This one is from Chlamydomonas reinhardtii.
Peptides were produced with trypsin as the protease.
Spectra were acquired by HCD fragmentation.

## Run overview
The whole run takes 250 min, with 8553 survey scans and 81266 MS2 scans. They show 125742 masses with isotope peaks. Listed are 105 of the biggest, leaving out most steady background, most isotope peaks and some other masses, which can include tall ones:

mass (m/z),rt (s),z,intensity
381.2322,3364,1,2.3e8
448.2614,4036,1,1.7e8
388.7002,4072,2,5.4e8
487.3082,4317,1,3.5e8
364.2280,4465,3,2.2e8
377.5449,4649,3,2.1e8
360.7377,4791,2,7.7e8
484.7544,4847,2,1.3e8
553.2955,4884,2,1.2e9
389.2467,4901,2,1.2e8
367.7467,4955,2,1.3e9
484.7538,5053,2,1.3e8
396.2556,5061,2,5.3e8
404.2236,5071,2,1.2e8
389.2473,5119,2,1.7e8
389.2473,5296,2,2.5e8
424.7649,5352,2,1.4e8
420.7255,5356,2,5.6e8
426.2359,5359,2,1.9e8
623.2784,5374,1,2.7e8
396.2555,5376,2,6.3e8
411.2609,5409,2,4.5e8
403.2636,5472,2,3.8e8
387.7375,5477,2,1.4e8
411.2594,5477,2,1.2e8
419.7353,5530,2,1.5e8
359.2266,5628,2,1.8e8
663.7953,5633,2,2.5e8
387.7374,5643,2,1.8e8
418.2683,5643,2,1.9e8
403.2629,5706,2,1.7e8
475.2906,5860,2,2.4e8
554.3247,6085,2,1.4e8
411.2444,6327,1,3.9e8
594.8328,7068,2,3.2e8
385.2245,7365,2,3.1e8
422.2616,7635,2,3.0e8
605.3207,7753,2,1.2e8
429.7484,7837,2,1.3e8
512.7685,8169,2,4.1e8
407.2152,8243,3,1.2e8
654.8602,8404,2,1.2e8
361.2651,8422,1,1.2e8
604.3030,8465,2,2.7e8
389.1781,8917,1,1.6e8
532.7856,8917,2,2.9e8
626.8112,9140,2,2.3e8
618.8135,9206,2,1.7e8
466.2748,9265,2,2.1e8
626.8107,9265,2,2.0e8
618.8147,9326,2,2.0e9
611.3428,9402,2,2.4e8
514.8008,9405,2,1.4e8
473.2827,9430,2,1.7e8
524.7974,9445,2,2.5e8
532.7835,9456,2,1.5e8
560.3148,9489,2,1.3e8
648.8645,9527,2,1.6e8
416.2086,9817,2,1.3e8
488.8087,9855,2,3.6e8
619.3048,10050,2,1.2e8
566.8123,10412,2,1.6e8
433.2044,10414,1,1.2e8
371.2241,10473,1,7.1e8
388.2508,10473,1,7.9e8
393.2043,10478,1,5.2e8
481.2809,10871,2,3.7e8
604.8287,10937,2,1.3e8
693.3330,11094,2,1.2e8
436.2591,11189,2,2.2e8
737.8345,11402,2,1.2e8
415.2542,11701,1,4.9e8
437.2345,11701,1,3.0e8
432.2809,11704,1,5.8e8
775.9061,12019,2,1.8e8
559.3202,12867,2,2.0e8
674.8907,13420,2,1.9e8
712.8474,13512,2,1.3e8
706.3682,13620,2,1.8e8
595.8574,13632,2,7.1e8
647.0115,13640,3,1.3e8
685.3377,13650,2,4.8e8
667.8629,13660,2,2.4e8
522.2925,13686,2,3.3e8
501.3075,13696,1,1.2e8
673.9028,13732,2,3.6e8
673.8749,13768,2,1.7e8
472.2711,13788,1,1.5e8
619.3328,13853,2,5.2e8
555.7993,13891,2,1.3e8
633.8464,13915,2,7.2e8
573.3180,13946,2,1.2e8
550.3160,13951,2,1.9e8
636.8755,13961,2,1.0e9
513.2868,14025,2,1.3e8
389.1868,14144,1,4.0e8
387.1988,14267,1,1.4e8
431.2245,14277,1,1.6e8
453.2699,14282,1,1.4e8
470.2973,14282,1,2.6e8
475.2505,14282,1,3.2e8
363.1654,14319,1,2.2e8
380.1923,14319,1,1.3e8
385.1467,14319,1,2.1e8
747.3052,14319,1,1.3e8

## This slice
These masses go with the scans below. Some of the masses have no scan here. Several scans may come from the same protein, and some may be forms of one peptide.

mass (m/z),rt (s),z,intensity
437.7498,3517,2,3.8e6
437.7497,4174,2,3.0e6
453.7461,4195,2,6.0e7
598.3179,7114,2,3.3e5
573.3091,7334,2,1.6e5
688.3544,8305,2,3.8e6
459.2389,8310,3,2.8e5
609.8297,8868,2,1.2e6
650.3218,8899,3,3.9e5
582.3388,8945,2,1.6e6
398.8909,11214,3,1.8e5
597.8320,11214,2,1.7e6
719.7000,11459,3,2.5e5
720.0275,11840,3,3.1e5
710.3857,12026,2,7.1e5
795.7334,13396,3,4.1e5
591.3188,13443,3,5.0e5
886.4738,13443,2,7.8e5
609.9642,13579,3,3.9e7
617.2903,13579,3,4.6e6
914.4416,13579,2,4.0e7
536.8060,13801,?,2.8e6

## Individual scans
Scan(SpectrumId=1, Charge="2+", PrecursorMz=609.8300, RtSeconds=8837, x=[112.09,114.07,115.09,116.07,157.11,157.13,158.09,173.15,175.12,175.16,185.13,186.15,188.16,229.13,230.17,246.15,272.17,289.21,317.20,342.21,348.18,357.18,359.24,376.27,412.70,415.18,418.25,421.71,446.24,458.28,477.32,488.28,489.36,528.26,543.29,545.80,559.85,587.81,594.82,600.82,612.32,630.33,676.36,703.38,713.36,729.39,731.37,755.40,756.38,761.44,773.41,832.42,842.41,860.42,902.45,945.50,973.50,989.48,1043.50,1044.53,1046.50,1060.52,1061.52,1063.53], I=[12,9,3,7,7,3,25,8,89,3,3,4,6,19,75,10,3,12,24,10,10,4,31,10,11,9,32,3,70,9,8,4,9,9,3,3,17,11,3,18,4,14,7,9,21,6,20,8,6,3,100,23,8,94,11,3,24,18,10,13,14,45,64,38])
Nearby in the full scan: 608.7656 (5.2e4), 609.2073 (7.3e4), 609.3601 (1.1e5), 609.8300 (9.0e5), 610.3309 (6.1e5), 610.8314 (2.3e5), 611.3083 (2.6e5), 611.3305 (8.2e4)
Hits:
- [TMT6plex]-SEPSTELAR [confident, 99%]
Ions assigned: 112.09 Imm-R-NH3, 157.11 y1-H2O, 157.13 internal-LA-CO, 158.09 y1-NH3, 175.12 y1, 185.13 internal-LA, 229.13 y2-NH3, 230.17 tag ion, 246.15 y2, 289.21 a1, 317.20 b1, 342.21 y3-NH3, 359.24 y3, 415.18 internal-EPST, 418.25 a2, 446.24 b2, 488.28 y4, 528.26 internal-PSTEL, 543.29 b3, 600.82 parent-H2O^2, 612.32 b4-H2O, 630.33 b4, 676.36 y6, 703.38 a5, 713.36 b5-H2O, 731.37 b5, 755.40 y7-H2O, 756.38 y7-NH3, 773.41 y7, 832.42 a6, 842.41 b6-H2O, 860.42 b6, 902.45 y8, 945.50 a7, 973.50 b7, 1044.53 b8

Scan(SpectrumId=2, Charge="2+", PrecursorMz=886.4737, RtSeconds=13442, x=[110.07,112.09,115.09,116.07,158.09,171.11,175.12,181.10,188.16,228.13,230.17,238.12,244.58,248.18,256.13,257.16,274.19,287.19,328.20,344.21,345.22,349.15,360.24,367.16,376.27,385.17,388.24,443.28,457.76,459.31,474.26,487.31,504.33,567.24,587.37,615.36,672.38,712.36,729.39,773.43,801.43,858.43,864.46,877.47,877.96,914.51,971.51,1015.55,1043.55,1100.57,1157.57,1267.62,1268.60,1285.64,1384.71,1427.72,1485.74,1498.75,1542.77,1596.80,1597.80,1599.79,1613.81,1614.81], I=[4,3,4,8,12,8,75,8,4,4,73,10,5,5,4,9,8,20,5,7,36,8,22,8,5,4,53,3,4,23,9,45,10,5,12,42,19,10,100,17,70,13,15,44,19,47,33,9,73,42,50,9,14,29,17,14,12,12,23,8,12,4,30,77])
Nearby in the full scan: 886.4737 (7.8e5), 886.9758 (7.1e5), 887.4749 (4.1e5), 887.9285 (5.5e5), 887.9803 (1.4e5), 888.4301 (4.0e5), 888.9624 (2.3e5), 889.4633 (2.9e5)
Hits:
- [TMT6plex]-GTVQGELEGPTEAVR [confident, 99%]
Ions assigned: 112.09 Imm-R-NH3, 158.09 y1-NH3, 171.11 internal-AV, 175.12 y1, 228.13 internal-VQ, 230.17 tag ion, 238.12 internal-GPT-H2O, 256.13 internal-GPT, 257.16 y2-NH3, 274.19 y2, 287.19 b1, 328.20 y3-NH3, 345.22 y3, 360.24 a2, 385.17 internal-EGPT, 388.24 b2, 459.31 a3, 474.26 y4, 487.31 b3, 587.37 a4, 615.36 b4, 712.36 y7-NH3, 729.39 y7, 773.43 a6, 801.43 b6, 858.43 y8, 877.47 parent-H2O^2, 877.96 parent-NH3^2, 914.51 b7, 971.51 y9, 1015.55 a8, 1043.55 b8, 1100.57 b9, 1157.57 y11, 1267.62 y12-H2O, 1268.60 y12-NH3, 1285.64 y12, 1384.71 y13, 1427.72 b12, 1485.74 y14, 1498.75 b13

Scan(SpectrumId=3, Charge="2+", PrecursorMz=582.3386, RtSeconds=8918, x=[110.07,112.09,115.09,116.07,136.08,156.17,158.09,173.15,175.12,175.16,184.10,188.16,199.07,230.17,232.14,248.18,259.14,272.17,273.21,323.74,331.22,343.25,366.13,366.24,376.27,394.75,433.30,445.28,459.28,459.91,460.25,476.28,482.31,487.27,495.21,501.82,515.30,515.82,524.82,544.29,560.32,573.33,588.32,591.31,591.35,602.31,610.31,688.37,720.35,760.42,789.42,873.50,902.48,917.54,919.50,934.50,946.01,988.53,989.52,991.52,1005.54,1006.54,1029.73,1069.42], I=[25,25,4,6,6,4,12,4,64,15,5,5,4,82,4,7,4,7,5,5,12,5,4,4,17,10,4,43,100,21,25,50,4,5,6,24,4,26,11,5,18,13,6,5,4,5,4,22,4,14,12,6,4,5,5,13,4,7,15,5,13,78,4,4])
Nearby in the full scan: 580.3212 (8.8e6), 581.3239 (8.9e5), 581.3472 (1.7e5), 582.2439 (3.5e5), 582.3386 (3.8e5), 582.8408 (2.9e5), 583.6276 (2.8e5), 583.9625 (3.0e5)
Hits: not identified

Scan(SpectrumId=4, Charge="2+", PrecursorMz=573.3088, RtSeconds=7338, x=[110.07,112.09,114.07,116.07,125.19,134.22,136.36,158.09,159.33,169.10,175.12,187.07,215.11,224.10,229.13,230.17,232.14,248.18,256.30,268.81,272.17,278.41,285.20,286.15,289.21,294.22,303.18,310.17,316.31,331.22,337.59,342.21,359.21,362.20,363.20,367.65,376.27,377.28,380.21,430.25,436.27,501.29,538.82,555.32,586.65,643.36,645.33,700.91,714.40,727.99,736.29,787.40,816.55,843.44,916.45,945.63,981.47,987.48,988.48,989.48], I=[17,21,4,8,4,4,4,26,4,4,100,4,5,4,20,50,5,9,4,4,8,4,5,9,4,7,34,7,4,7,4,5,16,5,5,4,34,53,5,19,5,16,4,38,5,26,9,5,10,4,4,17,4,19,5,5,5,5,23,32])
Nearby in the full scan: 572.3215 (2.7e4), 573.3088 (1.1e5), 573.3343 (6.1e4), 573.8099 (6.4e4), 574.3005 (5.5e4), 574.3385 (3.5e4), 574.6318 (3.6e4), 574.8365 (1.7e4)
Hits:
- [TMT6plex]-EAAAAAEAGR [probable, 95%]
Ions assigned: 112.09 Imm-R-NH3, 158.09 y1-NH3, 175.12 y1, 215.11 y2-NH3, 230.17 tag ion, 232.14 y2, 286.15 y3-NH3, 303.18 y3, 331.22 a1, 359.21 b1, 430.25 b2, 501.29 b3, 643.36 b5, 645.33 y7, 714.40 b6, 787.40 y9, 843.44 b7

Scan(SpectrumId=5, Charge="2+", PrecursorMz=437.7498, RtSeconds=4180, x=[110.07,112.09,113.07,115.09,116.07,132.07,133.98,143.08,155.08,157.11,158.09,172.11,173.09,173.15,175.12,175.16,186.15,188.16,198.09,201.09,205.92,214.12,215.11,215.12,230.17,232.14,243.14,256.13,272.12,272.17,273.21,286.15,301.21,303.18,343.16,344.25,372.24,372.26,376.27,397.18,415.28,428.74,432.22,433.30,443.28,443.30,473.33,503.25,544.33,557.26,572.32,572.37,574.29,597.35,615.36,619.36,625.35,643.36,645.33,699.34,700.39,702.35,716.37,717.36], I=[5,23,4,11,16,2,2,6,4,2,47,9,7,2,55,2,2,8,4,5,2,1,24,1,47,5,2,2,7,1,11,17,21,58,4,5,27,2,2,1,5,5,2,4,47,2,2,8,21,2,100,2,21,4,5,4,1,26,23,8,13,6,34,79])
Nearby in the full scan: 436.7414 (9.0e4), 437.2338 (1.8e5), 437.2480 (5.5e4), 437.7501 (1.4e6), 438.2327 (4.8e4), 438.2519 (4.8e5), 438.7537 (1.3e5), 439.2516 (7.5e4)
Relative to scan 4, this peptide measures about 271.12 Da lighter. The peaks in common include scan 4's y1, y2 and y3. Shifted by that mass: scan 4's b5 to 372.24 (b2 here), b6 to 443.28 (b3 here), b7 to 572.32 (b4 here).
Hits:
- [TMT6plex]-AAAEAGR [probable, 95%]
Ions assigned: 112.09 Imm-R-NH3, 115.09 internal-AA-CO, 143.08 internal-AA, 157.11 y1-H2O, 158.09 y1-NH3, 173.09 internal-AE-CO, 175.12 y1, 201.09 internal-AE, 215.11 y2-NH3, 230.17 tag ion, 232.14 y2, 272.12 internal-AAE, 273.21 a1, 286.15 y3-NH3, 301.21 b1, 303.18 y3, 343.16 internal-AAEA, 344.25 a2, 372.24 b2, 415.28 a3, 428.74 parent-H2O^2, 432.22 y4, 443.28 b3, 503.25 y5, 544.33 a4, 557.26 y6-NH3, 572.32 b4, 574.29 y6, 615.36 a5, 625.35 b5-H2O, 643.36 b5

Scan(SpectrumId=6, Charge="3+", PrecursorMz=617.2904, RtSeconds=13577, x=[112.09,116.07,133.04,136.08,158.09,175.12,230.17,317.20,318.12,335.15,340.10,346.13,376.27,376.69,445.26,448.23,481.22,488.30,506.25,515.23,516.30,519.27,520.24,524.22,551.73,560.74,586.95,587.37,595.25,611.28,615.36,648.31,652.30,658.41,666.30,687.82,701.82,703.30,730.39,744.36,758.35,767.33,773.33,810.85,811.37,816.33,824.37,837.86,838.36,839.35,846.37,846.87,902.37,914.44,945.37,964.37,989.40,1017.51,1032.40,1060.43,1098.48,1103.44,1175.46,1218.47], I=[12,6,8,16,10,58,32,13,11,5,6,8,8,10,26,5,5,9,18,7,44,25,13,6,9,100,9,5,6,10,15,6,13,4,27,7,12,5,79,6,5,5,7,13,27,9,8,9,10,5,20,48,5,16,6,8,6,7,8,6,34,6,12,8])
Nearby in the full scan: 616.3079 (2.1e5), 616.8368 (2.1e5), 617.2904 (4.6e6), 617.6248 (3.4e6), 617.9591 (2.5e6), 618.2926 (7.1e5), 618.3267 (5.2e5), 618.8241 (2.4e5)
Hits:
- [TMT6plex]-SQAVDASEYEALC[Carbamidomethyl]R with a sodium ion in place of a proton (+21.982 Da) (unlocalised) [probable, 90%]
Ions assigned: 112.09 Imm-R-NH3, 133.04 Imm-C(cam), 136.08 Imm-Y, 158.09 y1-NH3, 175.12 y1, 230.17 tag ion, 317.20 b1, 318.12 y2-NH3, 335.15 y2, 445.26 b2, 448.23 y3, 488.30 a3, 516.30 b3, 519.27 y4, 587.37 a4, 611.28 parent-H2O^3, 615.36 b4, 648.31 y5, 703.30 y12^2, 767.33 y13^2, 811.37 y6, 1098.48 y9, 1218.47 y10-NH3

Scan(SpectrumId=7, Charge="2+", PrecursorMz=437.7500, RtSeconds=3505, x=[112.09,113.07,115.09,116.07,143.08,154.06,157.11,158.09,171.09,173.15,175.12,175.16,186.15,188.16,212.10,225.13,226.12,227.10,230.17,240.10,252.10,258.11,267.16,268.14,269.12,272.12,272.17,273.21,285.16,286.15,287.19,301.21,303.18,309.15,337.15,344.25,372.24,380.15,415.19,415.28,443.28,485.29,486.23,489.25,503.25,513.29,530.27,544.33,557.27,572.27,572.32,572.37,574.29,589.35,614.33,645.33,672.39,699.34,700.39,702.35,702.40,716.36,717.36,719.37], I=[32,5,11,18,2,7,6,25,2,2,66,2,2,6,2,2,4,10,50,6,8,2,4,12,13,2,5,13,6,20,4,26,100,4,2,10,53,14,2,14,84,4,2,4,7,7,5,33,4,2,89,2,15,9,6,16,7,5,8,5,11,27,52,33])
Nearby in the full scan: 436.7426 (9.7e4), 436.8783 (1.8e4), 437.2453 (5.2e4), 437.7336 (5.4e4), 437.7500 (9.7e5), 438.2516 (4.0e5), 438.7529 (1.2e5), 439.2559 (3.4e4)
Same precursor as scan 5, but 11 min earlier. Shared peaks include that scan's b1, b2, b3, b4, y1, y3, y5 and y6.
Hits:
- [TMT6plex]-AAAEAGR [likely, 65%]
- none of these [unlikely, 35%]
Ions assigned: 112.09 Imm-R-NH3, 115.09 internal-AA-CO, 143.08 internal-AA, 157.11 y1-H2O, 158.09 y1-NH3, 175.12 y1, 230.17 tag ion, 240.10 internal-EAG-H2O, 258.11 internal-EAG, 272.12 internal-AAE, 273.21 a1, 285.16 y3-H2O, 286.15 y3-NH3, 301.21 b1, 303.18 y3, 344.25 a2, 372.24 b2, 415.19 y4-NH3, 415.28 a3, 443.28 b3, 486.23 y5-NH3, 503.25 y5, 544.33 a4, 557.27 y6-NH3, 572.32 b4, 574.29 y6

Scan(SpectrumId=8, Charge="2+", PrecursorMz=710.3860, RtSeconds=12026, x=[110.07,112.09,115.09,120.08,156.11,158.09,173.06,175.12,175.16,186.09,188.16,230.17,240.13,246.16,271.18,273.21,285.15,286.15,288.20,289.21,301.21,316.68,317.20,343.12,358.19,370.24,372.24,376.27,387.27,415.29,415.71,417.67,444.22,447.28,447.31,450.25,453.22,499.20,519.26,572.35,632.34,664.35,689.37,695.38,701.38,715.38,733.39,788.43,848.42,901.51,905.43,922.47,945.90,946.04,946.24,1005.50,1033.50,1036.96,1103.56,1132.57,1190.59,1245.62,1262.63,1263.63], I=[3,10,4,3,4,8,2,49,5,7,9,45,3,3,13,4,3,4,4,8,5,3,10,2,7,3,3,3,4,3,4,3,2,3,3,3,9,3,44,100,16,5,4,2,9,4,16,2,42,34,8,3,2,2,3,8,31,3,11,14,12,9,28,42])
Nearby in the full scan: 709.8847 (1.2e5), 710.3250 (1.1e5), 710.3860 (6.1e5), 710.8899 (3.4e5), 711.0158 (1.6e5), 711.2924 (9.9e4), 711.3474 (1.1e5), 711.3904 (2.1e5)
Hits:
- [TMT6plex]-SSDLTDGQVIR [confident, 99%]
Ions assigned: 112.09 Imm-R-NH3, 158.09 y1-NH3, 173.06 internal-DG, 175.12 y1, 186.09 internal-GQ, 230.17 tag ion, 271.18 y2-NH3, 285.15 internal-GQV, 288.20 y2, 289.21 a1, 317.20 b1, 370.24 y3-NH3, 387.27 y3, 519.26 b3, 572.35 y5, 632.34 b4, 701.38 parent-H2O^2, 715.38 b5-H2O, 733.39 b5, 788.43 y7, 848.42 b6, 901.51 y8, 905.43 b7, 1005.50 a8, 1033.50 b8, 1103.56 y10, 1132.57 b9

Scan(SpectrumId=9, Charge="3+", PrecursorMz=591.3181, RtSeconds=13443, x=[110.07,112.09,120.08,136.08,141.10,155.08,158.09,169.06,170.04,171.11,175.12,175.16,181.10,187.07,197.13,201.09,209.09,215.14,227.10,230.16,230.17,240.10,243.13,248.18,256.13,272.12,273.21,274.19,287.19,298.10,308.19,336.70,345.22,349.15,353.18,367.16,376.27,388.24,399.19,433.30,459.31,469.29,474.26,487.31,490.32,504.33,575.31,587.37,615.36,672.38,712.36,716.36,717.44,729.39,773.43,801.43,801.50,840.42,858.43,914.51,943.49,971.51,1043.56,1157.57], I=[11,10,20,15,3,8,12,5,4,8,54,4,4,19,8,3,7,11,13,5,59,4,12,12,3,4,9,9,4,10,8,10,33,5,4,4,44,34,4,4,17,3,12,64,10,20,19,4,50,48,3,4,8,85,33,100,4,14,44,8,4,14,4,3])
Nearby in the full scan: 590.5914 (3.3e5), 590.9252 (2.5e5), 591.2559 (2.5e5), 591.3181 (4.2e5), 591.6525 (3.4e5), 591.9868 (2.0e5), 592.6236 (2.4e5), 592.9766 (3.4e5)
Same neutral mass as scan 2, in a different charge state and at about the same time. Shared peaks include scan 2's y1, y2, y3, y4, y7, y8, y9 and y11.
Hits:
- [TMT6plex]-GTVQGELEGPTEAVR [confident, 99%]
Ions assigned: 112.09 Imm-R-NH3, 155.08 internal-GP, 158.09 y1-NH3, 169.06 internal-GE-H2O, 171.11 internal-AV, 175.12 y1, 187.07 internal-GE, 201.09 internal-EA, 215.14 internal-EL-CO, 230.17 tag ion, 243.13 internal-EL, 256.13 internal-GPT, 274.19 y2, 287.19 b1, 345.22 y3, 388.24 b2, 399.19 internal-PTEA, 459.31 a3, 469.29 b3-H2O, 474.26 y4, 487.31 b3, 575.31 y5, 587.37 a4, 615.36 b4, 672.38 b5, 712.36 y7-NH3, 729.39 y7, 773.43 a6, 801.43 b6, 840.42 y8-H2O, 858.43 y8, 914.51 b7, 971.51 y9, 1043.56 b8, 1157.57 y11

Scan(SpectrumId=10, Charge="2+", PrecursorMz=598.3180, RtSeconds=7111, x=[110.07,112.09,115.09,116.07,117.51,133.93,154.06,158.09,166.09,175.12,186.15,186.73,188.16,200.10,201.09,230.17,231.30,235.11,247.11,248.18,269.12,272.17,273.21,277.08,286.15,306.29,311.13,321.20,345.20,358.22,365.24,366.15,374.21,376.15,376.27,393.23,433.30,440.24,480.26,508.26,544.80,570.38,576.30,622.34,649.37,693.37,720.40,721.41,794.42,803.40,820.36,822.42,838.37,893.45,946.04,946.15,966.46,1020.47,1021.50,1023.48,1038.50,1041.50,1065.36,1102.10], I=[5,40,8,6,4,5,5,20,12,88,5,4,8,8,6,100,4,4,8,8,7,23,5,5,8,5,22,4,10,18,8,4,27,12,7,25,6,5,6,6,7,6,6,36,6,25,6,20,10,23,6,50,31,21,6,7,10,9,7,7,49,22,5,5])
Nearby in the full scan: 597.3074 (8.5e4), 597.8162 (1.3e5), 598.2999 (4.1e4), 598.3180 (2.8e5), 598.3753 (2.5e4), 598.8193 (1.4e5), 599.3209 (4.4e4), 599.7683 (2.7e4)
Hits:
- [TMT6plex]-YTQAEAQR [likely, 80%]
- none of these [unlikely, 20%]
Ions assigned: 112.09 Imm-R-NH3, 158.09 y1-NH3, 175.12 y1, 230.17 tag ion, 286.15 y2-NH3, 365.24 a1, 374.21 y3, 393.23 b1, 622.34 b3, 693.37 b4, 794.42 a5, 803.40 y7, 822.42 b5, 893.45 b6

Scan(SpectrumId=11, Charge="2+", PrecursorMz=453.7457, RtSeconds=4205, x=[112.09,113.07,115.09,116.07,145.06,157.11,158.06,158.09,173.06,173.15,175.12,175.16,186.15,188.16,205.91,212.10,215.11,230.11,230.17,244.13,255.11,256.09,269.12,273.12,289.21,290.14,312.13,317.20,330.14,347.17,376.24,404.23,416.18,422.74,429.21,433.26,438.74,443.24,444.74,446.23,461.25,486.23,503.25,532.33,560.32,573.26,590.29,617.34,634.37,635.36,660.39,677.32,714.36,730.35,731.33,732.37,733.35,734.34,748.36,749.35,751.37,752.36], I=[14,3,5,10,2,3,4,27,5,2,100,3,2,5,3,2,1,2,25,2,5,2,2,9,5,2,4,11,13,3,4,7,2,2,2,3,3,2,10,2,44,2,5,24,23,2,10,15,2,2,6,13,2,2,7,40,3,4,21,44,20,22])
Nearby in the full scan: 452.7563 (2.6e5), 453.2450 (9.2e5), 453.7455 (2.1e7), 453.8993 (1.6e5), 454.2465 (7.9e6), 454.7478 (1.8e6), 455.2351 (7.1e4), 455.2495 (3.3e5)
Hits:
- [TMT6plex]-SSGVGDR [confident, 99%]
Ions assigned: 112.09 Imm-R-NH3, 145.06 internal-SG, 157.11 y1-H2O, 158.09 y1-NH3, 173.06 internal-GD, 175.12 y1, 230.17 tag ion, 244.13 internal-SGV, 273.12 y2-NH3, 289.21 a1, 290.14 y2, 317.20 b1, 330.14 y3-NH3, 347.17 y3, 376.24 a2, 404.23 b2, 429.21 y4-NH3, 433.26 a3, 443.24 b3-H2O, 444.74 parent-H2O^2, 446.23 y4, 461.25 b3, 486.23 y5-NH3, 503.25 y5, 532.33 a4, 560.32 b4, 573.26 y6-NH3, 590.29 y6, 617.34 b5, 714.36 b6-H2O, 732.37 b6

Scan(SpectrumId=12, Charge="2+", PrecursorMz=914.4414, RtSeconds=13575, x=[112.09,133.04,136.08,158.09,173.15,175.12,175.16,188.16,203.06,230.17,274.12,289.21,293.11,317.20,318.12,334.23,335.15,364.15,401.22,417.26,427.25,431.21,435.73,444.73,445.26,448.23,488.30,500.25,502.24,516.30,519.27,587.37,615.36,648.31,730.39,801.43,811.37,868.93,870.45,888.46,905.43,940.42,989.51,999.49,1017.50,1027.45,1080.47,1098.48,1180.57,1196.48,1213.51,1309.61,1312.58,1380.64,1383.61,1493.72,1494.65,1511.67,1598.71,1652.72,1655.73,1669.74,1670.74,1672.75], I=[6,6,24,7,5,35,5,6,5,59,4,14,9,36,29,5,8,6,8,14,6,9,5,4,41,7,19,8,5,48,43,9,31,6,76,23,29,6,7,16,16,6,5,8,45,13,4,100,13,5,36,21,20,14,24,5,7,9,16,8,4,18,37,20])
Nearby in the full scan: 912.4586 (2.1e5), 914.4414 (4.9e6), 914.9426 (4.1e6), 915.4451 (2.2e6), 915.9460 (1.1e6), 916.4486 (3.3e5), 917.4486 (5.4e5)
Compared with scan 6, this peptide measures about 21.98 Da lighter. Shared peaks include that scan's b4, y1, y2, y3, y4, y5, y6 and y9.
Hits:
- [TMT6plex]-SQAVDASEYEALC[Carbamidomethyl]R [confident, 99%]
Ions assigned: 112.09 Imm-R-NH3, 133.04 Imm-C(cam), 136.08 Imm-Y, 158.09 y1-NH3, 175.12 y1, 230.17 tag ion, 274.12 internal-LC[Carbamidomethyl], 289.21 a1, 293.11 internal-EY, 317.20 b1, 318.12 y2-NH3, 335.15 y2, 364.15 internal-YEA, 417.26 a2, 427.25 b2-H2O, 431.21 y3-NH3, 445.26 b2, 448.23 y3, 488.30 a3, 502.24 y4-NH3, 516.30 b3, 519.27 y4, 587.37 a4, 615.36 b4, 648.31 y5, 730.39 b5, 801.43 b6, 811.37 y6, 870.45 b7-H2O, 888.46 b7, 905.43 parent-H2O^2, 940.42 y7, 989.51 a8, 999.49 b8-H2O, 1017.50 b8, 1027.45 y8, 1080.47 y9-H2O, 1098.48 y9, 1180.57 b9, 1196.48 y10-NH3, 1213.51 y10, 1309.61 b10, 1312.58 y11, 1380.64 b11, 1383.61 y12, 1493.72 b12, 1494.65 y13-NH3, 1511.67 y13

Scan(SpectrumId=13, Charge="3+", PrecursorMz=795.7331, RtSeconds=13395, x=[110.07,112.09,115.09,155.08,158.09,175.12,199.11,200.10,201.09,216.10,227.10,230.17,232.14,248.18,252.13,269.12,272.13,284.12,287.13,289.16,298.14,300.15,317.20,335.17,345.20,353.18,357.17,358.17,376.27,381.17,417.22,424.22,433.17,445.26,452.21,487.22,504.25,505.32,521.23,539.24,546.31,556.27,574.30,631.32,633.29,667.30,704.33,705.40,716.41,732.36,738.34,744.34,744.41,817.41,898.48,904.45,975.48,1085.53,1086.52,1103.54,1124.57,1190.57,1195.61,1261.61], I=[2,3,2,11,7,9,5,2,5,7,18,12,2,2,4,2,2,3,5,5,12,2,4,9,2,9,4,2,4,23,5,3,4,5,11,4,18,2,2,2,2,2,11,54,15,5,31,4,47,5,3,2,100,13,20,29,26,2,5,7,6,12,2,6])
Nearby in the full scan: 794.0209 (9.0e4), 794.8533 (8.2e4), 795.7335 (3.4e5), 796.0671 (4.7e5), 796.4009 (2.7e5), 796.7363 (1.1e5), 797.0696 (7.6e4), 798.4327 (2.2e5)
Hits:
- [TMT6plex]-SQEGLPGPEASQASLAESQGGR [confident, 99%]
Ions assigned: 112.09 Imm-R-NH3, 155.08 internal-PG, 158.09 y1-NH3, 175.12 y1, 199.11 internal-PE-CO, 200.10 internal-QA, 201.09 internal-EA, 216.10 internal-SQ, 227.10 internal-PE, 230.17 tag ion, 232.14 y2, 252.13 internal-PGP, 269.12 internal-ASQ-H2O, 272.13 y3-NH3, 284.12 internal-GPE, 287.13 internal-ASQ, 289.16 y3, 298.14 internal-PEA, 300.15 internal-EGL, 317.20 b1, 358.17 internal-ASQA, 381.17 internal-PGPE, 417.22 y4, 445.26 b2, 452.21 internal-PGPEA, 487.22 y5-NH3, 504.25 y5, 539.24 internal-PGPEAS, 546.31 a3, 574.30 b3, 631.32 b4, 633.29 y6, 704.33 y7, 716.41 a5, 744.41 b5, 817.41 y8, 898.48 b7, 904.45 y9, 975.48 y10, 1085.53 y11-H2O, 1086.52 y11-NH3, 1103.54 y11, 1124.57 b9, 1190.57 y12, 1195.61 b10, 1261.61 y13

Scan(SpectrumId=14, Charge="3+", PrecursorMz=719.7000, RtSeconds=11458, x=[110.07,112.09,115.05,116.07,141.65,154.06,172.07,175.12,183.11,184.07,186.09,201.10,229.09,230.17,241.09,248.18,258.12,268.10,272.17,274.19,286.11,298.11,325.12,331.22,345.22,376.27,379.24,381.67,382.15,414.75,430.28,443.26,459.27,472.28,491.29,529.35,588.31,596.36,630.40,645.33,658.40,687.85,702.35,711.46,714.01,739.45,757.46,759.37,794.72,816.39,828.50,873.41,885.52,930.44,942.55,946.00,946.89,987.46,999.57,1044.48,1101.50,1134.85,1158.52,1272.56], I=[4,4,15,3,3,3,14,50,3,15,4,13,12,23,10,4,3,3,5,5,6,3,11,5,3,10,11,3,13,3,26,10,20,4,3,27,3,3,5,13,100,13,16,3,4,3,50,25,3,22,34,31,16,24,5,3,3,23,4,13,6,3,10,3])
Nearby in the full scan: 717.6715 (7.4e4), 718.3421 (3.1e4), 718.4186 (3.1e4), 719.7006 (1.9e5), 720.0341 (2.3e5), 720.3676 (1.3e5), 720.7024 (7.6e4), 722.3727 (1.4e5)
Hits:
- [TMT6plex]-TVVEVAGGGGGGGGGGGGGENAVR [confident, 99%]
Ions assigned: 112.09 Imm-R-NH3, 115.05 internal-GG, 172.07 internal-GGG, 175.12 y1, 186.09 internal-NA, 229.09 internal-GGGG, 230.17 tag ion, 274.19 y2, 331.22 b1, 345.22 y3, 430.28 b2, 459.27 y4, 529.35 b3, 588.31 y5, 630.40 a4, 645.33 y6, 658.40 b4, 702.35 y7, 714.01 parent-NH3^3, 739.45 b5-H2O, 757.46 b5, 759.37 y8, 816.39 y9, 828.50 b6, 873.41 y10, 885.52 b7, 930.44 y11, 942.55 b8, 987.46 y12, 999.57 b9, 1044.48 y13, 1101.50 y14, 1158.52 y15, 1272.56 y17

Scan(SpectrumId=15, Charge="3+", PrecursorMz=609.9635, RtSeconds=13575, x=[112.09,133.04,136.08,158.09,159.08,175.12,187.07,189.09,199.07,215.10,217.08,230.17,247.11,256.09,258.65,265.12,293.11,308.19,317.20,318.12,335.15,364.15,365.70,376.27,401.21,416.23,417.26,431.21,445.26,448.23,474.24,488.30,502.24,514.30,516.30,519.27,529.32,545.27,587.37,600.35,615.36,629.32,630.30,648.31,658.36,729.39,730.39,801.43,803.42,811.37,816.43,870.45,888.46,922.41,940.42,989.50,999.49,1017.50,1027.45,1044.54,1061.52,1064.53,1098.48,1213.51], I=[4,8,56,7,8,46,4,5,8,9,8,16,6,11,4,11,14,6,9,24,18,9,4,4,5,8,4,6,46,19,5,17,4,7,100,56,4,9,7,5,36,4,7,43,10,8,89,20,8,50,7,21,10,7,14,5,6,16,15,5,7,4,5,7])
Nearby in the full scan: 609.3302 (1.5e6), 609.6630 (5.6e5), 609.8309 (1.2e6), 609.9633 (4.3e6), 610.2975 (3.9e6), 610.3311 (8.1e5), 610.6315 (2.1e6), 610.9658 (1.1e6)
Same neutral mass as scan 12, at another charge and at about the same time. Recurring here: that scan's y3, y4, y5, y6, y7, y8, y9 and y10.
Hits:
- [TMT6plex]-SQAVDASEYEALC[Carbamidomethyl]R [confident, 99%]
Ions assigned: 112.09 Imm-R-NH3, 133.04 Imm-C(cam), 136.08 Imm-Y, 158.09 y1-NH3, 159.08 internal-AS, 175.12 y1, 187.07 internal-DA, 189.09 internal-SE-CO, 199.07 internal-SE-H2O, 215.10 internal-VD, 217.08 internal-SE, 230.17 tag ion, 265.12 internal-EY-CO, 293.11 internal-EY, 317.20 b1, 318.12 y2-NH3, 335.15 y2, 364.15 internal-YEA, 417.26 a2, 431.21 y3-NH3, 445.26 b2, 448.23 y3, 488.30 a3, 502.24 y4-NH3, 516.30 b3, 519.27 y4, 587.37 a4, 615.36 b4, 630.30 y5-H2O, 648.31 y5, 730.39 b5, 801.43 b6, 811.37 y6, 870.45 b7-H2O, 888.46 b7, 922.41 y7-H2O, 940.42 y7, 989.50 a8, 999.49 b8-H2O, 1017.50 b8, 1027.45 y8, 1098.48 y9, 1213.51 y10

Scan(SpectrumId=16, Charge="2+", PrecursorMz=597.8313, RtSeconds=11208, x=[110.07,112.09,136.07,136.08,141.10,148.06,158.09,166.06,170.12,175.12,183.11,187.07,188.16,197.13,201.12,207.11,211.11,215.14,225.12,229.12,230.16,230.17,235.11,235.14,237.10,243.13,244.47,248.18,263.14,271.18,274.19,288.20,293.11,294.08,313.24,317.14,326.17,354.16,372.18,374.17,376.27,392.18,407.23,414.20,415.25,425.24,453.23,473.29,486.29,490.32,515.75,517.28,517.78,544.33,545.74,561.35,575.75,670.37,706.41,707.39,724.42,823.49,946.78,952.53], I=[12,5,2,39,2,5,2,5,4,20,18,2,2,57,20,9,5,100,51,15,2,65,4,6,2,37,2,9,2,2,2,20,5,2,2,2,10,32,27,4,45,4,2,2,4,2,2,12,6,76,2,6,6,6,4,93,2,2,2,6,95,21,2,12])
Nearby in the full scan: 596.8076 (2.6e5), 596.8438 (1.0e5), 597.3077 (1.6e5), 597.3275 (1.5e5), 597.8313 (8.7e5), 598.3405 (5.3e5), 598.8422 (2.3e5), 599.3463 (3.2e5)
Hits:
- EIEVYANK[TMT6plex] [confident, 99%]
Ions assigned: 136.08 Imm-Y, 201.12 internal-EV-CO, 207.11 internal-YA-CO, 211.11 internal-EV-H2O, 215.14 a2, 225.12 b2-H2O, 229.12 internal-EV, 230.17 tag ion, 235.11 internal-YA, 235.14 internal-VY-CO, 243.13 b2, 263.14 internal-VY, 354.16 b3-H2O, 372.18 b3, 374.17 internal-EVY-H2O, 376.27 y1, 392.18 internal-EVY, 453.23 b4-H2O, 473.29 y2-NH3, 490.32 y2, 544.33 y3-NH3, 561.35 y3, 706.41 y4-H2O, 707.39 y4-NH3, 724.42 y4, 823.49 y5, 952.53 y6

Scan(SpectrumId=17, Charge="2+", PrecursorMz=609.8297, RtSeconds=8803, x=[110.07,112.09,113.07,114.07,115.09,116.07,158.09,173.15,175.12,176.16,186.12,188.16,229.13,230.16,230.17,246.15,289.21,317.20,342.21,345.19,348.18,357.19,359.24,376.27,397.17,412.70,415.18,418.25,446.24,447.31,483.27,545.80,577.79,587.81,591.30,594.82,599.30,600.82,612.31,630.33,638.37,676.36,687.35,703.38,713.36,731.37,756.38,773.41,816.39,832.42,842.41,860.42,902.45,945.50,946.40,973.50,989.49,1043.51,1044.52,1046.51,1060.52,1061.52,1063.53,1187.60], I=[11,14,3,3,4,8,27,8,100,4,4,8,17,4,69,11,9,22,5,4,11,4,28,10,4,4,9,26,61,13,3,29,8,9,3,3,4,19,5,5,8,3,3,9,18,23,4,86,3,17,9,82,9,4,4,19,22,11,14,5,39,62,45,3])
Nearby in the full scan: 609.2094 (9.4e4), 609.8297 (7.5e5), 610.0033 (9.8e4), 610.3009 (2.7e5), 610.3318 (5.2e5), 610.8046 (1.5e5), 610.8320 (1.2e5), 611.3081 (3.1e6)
The same precursor as scan 1. Recurring here: that scan's b6, b7, y1, y2, y3, y6, y7 and y8.
Hits:
- [TMT6plex]-SEPSTELAR [confident, 99%]
Ions assigned: 112.09 Imm-R-NH3, 158.09 y1-NH3, 175.12 y1, 229.13 y2-NH3, 230.17 tag ion, 246.15 y2, 289.21 a1, 317.20 b1, 342.21 y3-NH3, 359.24 y3, 415.18 internal-EPST, 418.25 a2, 446.24 b2, 599.30 internal-PSTELA, 600.82 parent-H2O^2, 612.31 b4-H2O, 630.33 b4, 676.36 y6, 703.38 a5, 713.36 b5-H2O, 731.37 b5, 756.38 y7-NH3, 773.41 y7, 832.42 a6, 842.41 b6-H2O, 860.42 b6, 902.45 y8, 973.50 b7

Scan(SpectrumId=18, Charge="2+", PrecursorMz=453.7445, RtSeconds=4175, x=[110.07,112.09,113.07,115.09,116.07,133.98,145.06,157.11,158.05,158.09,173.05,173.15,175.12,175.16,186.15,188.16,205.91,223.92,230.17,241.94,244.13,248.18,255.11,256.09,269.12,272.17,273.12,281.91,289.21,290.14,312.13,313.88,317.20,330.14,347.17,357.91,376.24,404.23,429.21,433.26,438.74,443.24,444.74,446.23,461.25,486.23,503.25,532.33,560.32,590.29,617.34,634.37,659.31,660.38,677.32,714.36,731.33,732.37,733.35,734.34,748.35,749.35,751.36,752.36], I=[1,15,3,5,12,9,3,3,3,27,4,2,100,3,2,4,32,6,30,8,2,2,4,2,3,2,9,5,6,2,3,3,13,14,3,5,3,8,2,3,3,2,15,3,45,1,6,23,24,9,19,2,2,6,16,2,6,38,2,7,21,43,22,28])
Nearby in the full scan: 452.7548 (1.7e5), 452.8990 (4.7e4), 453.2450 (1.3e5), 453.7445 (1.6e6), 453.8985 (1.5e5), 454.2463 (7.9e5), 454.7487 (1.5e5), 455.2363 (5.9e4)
The same precursor as scan 11. Recurring here: scan 11's b5, b6, y1, y2, y3, y4, y5 and y6.
Hits:
- [TMT6plex]-SSGVGDR [confident, 99%]
Ions assigned: 112.09 Imm-R-NH3, 145.06 internal-SG, 157.11 y1-H2O, 158.09 y1-NH3, 173.05 internal-GD, 175.12 y1, 230.17 tag ion, 244.13 internal-SGV, 273.12 y2-NH3, 289.21 a1, 290.14 y2, 317.20 b1, 330.14 y3-NH3, 347.17 y3, 376.24 a2, 404.23 b2, 429.21 y4-NH3, 433.26 a3, 443.24 b3-H2O, 444.74 parent-H2O^2, 446.23 y4, 461.25 b3, 486.23 y5-NH3, 503.25 y5, 532.33 a4, 560.32 b4, 590.29 y6, 617.34 b5, 714.36 b6-H2O, 732.37 b6

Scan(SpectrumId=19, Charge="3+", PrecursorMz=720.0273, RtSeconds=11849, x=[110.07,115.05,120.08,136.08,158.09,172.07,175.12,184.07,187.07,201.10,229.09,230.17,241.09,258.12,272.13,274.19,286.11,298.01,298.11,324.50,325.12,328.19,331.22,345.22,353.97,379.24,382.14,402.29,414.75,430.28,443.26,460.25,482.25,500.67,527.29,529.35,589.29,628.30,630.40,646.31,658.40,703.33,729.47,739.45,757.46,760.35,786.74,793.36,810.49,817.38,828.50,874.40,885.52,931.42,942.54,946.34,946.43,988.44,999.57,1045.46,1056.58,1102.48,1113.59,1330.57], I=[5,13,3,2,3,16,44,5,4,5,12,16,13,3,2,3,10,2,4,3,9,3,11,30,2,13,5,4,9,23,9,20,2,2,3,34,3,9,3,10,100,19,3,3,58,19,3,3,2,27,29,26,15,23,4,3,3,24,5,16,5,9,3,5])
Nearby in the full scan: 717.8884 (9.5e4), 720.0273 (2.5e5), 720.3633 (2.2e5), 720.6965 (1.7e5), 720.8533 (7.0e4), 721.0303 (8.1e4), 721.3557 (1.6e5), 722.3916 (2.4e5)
Against scan 14, this peptide measures about 0.98 Da heavier. The peaks in common include that scan's b5, b6, b7, b8, b9, y1, y2 and y3. Moved by the same mass: that scan's y4 to 460.25, y5 to 589.29, y6 to 646.31, y7 to 703.33, y8 to 760.35.
Hits:
- [TMT6plex]-TVVEVAGGGGGGGGGGGGGEN[Deamidated]AVR [confident, 99%]
Ions assigned: 115.05 internal-GG, 158.09 y1-NH3, 172.07 internal-GGG, 175.12 y1, 187.07 internal-GE, 229.09 internal-GGGG, 230.17 tag ion, 274.19 y2, 328.19 internal-VVE, 331.22 b1, 345.22 y3, 402.29 a2, 430.28 b2, 460.25 y4, 529.35 b3, 589.29 y5, 628.30 y6-H2O, 630.40 a4, 646.31 y6, 658.40 b4, 703.33 y7, 729.47 a5, 739.45 b5-H2O, 757.46 b5, 760.35 y8, 810.49 b6-H2O, 817.38 y9, 828.50 b6, 874.40 y10, 885.52 b7, 931.42 y11, 942.54 b8, 988.44 y12, 999.57 b9, 1045.46 y13, 1056.58 b10, 1102.48 y14, 1330.57 y18

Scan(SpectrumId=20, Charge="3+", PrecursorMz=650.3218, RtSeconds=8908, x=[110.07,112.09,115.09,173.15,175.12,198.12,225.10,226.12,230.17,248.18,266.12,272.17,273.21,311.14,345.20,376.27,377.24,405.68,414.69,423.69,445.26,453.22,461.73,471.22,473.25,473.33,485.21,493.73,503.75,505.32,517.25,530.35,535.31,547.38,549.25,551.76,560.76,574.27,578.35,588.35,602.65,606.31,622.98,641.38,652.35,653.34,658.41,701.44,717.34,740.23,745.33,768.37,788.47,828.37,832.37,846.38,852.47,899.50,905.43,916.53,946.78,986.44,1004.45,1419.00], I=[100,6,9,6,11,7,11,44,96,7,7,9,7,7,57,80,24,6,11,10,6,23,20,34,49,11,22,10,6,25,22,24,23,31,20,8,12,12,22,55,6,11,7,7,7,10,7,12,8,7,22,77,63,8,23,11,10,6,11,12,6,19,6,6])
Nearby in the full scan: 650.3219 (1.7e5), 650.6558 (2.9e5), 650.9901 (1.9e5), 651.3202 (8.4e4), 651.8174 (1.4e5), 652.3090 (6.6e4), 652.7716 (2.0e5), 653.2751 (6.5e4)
Hits:
- [TMT6plex]-DQPM[Oxidation]DHQSLM[Oxidation]EK[TMT6plex] [confident, 99%]
Ions assigned: 110.07 Imm-H, 230.17 tag ion, 345.20 b1, 376.27 y1, 445.26 a2, 473.25 b2, 485.21 b6^2, 505.32 y2, 549.25 b7^2, 588.35 y3-CH4SO, 652.35 y3, 653.34 b4-CH4SO, 701.44 y4-CH4SO, 717.34 b4, 768.37 b5-CH4SO, 788.47 y5-CH4SO, 832.37 b5, 852.47 y5, 905.43 b6-CH4SO, 916.53 y6-CH4SO

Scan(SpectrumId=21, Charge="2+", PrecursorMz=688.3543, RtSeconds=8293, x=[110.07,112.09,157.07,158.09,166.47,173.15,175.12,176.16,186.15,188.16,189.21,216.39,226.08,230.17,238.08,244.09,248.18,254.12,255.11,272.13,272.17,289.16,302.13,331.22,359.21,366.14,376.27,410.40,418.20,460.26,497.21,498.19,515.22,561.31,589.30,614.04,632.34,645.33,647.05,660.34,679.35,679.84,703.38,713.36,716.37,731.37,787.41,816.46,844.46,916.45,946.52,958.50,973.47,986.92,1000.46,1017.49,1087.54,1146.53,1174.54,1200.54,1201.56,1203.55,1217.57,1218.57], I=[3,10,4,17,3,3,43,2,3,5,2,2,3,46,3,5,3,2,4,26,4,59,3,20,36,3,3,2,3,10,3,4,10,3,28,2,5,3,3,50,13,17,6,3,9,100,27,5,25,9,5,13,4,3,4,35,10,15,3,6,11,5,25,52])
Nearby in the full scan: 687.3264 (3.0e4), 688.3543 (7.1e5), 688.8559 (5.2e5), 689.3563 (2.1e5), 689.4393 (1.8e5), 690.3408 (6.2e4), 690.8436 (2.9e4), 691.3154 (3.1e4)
Hits:
- [TMT6plex]-ETEAAINENR [confident, 99%]
Ions assigned: 112.09 Imm-R-NH3, 158.09 y1-NH3, 175.12 y1, 226.08 internal-NE-H2O, 230.17 tag ion, 244.09 internal-NE, 272.13 y2-NH3, 289.16 y2, 302.13 internal-TEA, 331.22 a1, 359.21 b1, 418.20 y3, 460.26 b2, 515.22 y4-NH3, 561.31 a3, 589.30 b3, 632.34 a4, 645.33 y5, 660.34 b4, 679.35 parent-H2O^2, 679.84 parent-NH3^2, 703.38 a5, 713.36 b5-H2O, 716.37 y6, 731.37 b5, 787.41 y7, 816.46 a6, 844.46 b6, 916.45 y8, 958.50 b7, 1000.46 y9-NH3, 1017.49 y9, 1087.54 b8

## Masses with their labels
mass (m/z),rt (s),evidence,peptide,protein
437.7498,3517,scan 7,[TMT6plex]-AAAEAGR (uncertain),"Uncharacterized protein (A0A2K3CWW2), if the peptide is right"
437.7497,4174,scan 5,[TMT6plex]-AAAEAGR,Uncharacterized protein (A0A2K3CWW2)
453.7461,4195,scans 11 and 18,[TMT6plex]-SSGVGDR,ODA11
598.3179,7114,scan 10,[TMT6plex]-YTQAEAQR (uncertain),"acylphosphatase (A0A2K3D6U7), if the peptide is right"
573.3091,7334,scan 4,[TMT6plex]-EAAAAAEAGR,Uncharacterized protein (A0A2K3CWW2)
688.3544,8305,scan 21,[TMT6plex]-ETEAAINENR,ODA11
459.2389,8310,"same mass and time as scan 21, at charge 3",[TMT6plex]-ETEAAINENR,ODA11
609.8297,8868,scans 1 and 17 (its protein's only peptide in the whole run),[TMT6plex]-SEPSTELAR,Uncharacterized protein (A0A2K3CXV9) (rests on one peptide)
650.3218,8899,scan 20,[TMT6plex]-DQPM[Oxidation]DHQSLM[Oxidation]EK[TMT6plex],ODA11
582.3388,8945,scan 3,unknown,-
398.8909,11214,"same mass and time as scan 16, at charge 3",EIEVYANK[TMT6plex],ODA11
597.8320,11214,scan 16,EIEVYANK[TMT6plex],ODA11
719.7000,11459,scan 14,[TMT6plex]-TVVEVAGGGGGGGGGGGGGENAVR,ODA11
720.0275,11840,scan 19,[TMT6plex]-TVVEVAGGGGGGGGGGGGGEN[Deamidated]AVR,ODA11
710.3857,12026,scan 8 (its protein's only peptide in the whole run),[TMT6plex]-SSDLTDGQVIR,FAS1 domain-containing protein (A0A2K3DP33) (rests on one peptide)
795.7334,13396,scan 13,[TMT6plex]-SQEGLPGPEASQASLAESQGGR,ODA11
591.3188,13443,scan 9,[TMT6plex]-GTVQGELEGPTEAVR,acylphosphatase (A0A2K3D6U7)
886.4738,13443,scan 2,[TMT6plex]-GTVQGELEGPTEAVR,acylphosphatase (A0A2K3D6U7)
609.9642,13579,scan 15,[TMT6plex]-SQAVDASEYEALC[Carbamidomethyl]R,ODA11
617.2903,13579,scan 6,"[TMT6plex]-SQAVDASEYEALC[Carbamidomethyl]R, carrying a sodium ion in place of a proton (+21.982 Da) at an undetermined site",ODA11
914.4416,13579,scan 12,[TMT6plex]-SQAVDASEYEALC[Carbamidomethyl]R,ODA11
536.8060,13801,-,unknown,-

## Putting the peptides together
- Scans 4 and 5: 2 peptides of Uncharacterized protein (CHLRE_15g641650v5, A0A2K3CWW2). These scans cover residues 1500-1509 of its 3651 residues. Scan 7 may belong here too.
- Scans 6, 11, 12, 13, 14, 15, 16, 18, 19, 20 and 21: 7 peptides of Dynein alpha chain, flagellar outer arm (ODA11, Q39610). These scans cover residues 3557-3566, 3629-3640, 3644-3650, 3653-3674, 3739-3752, 3889-3896 and 4200-4223 of its 4499 residues.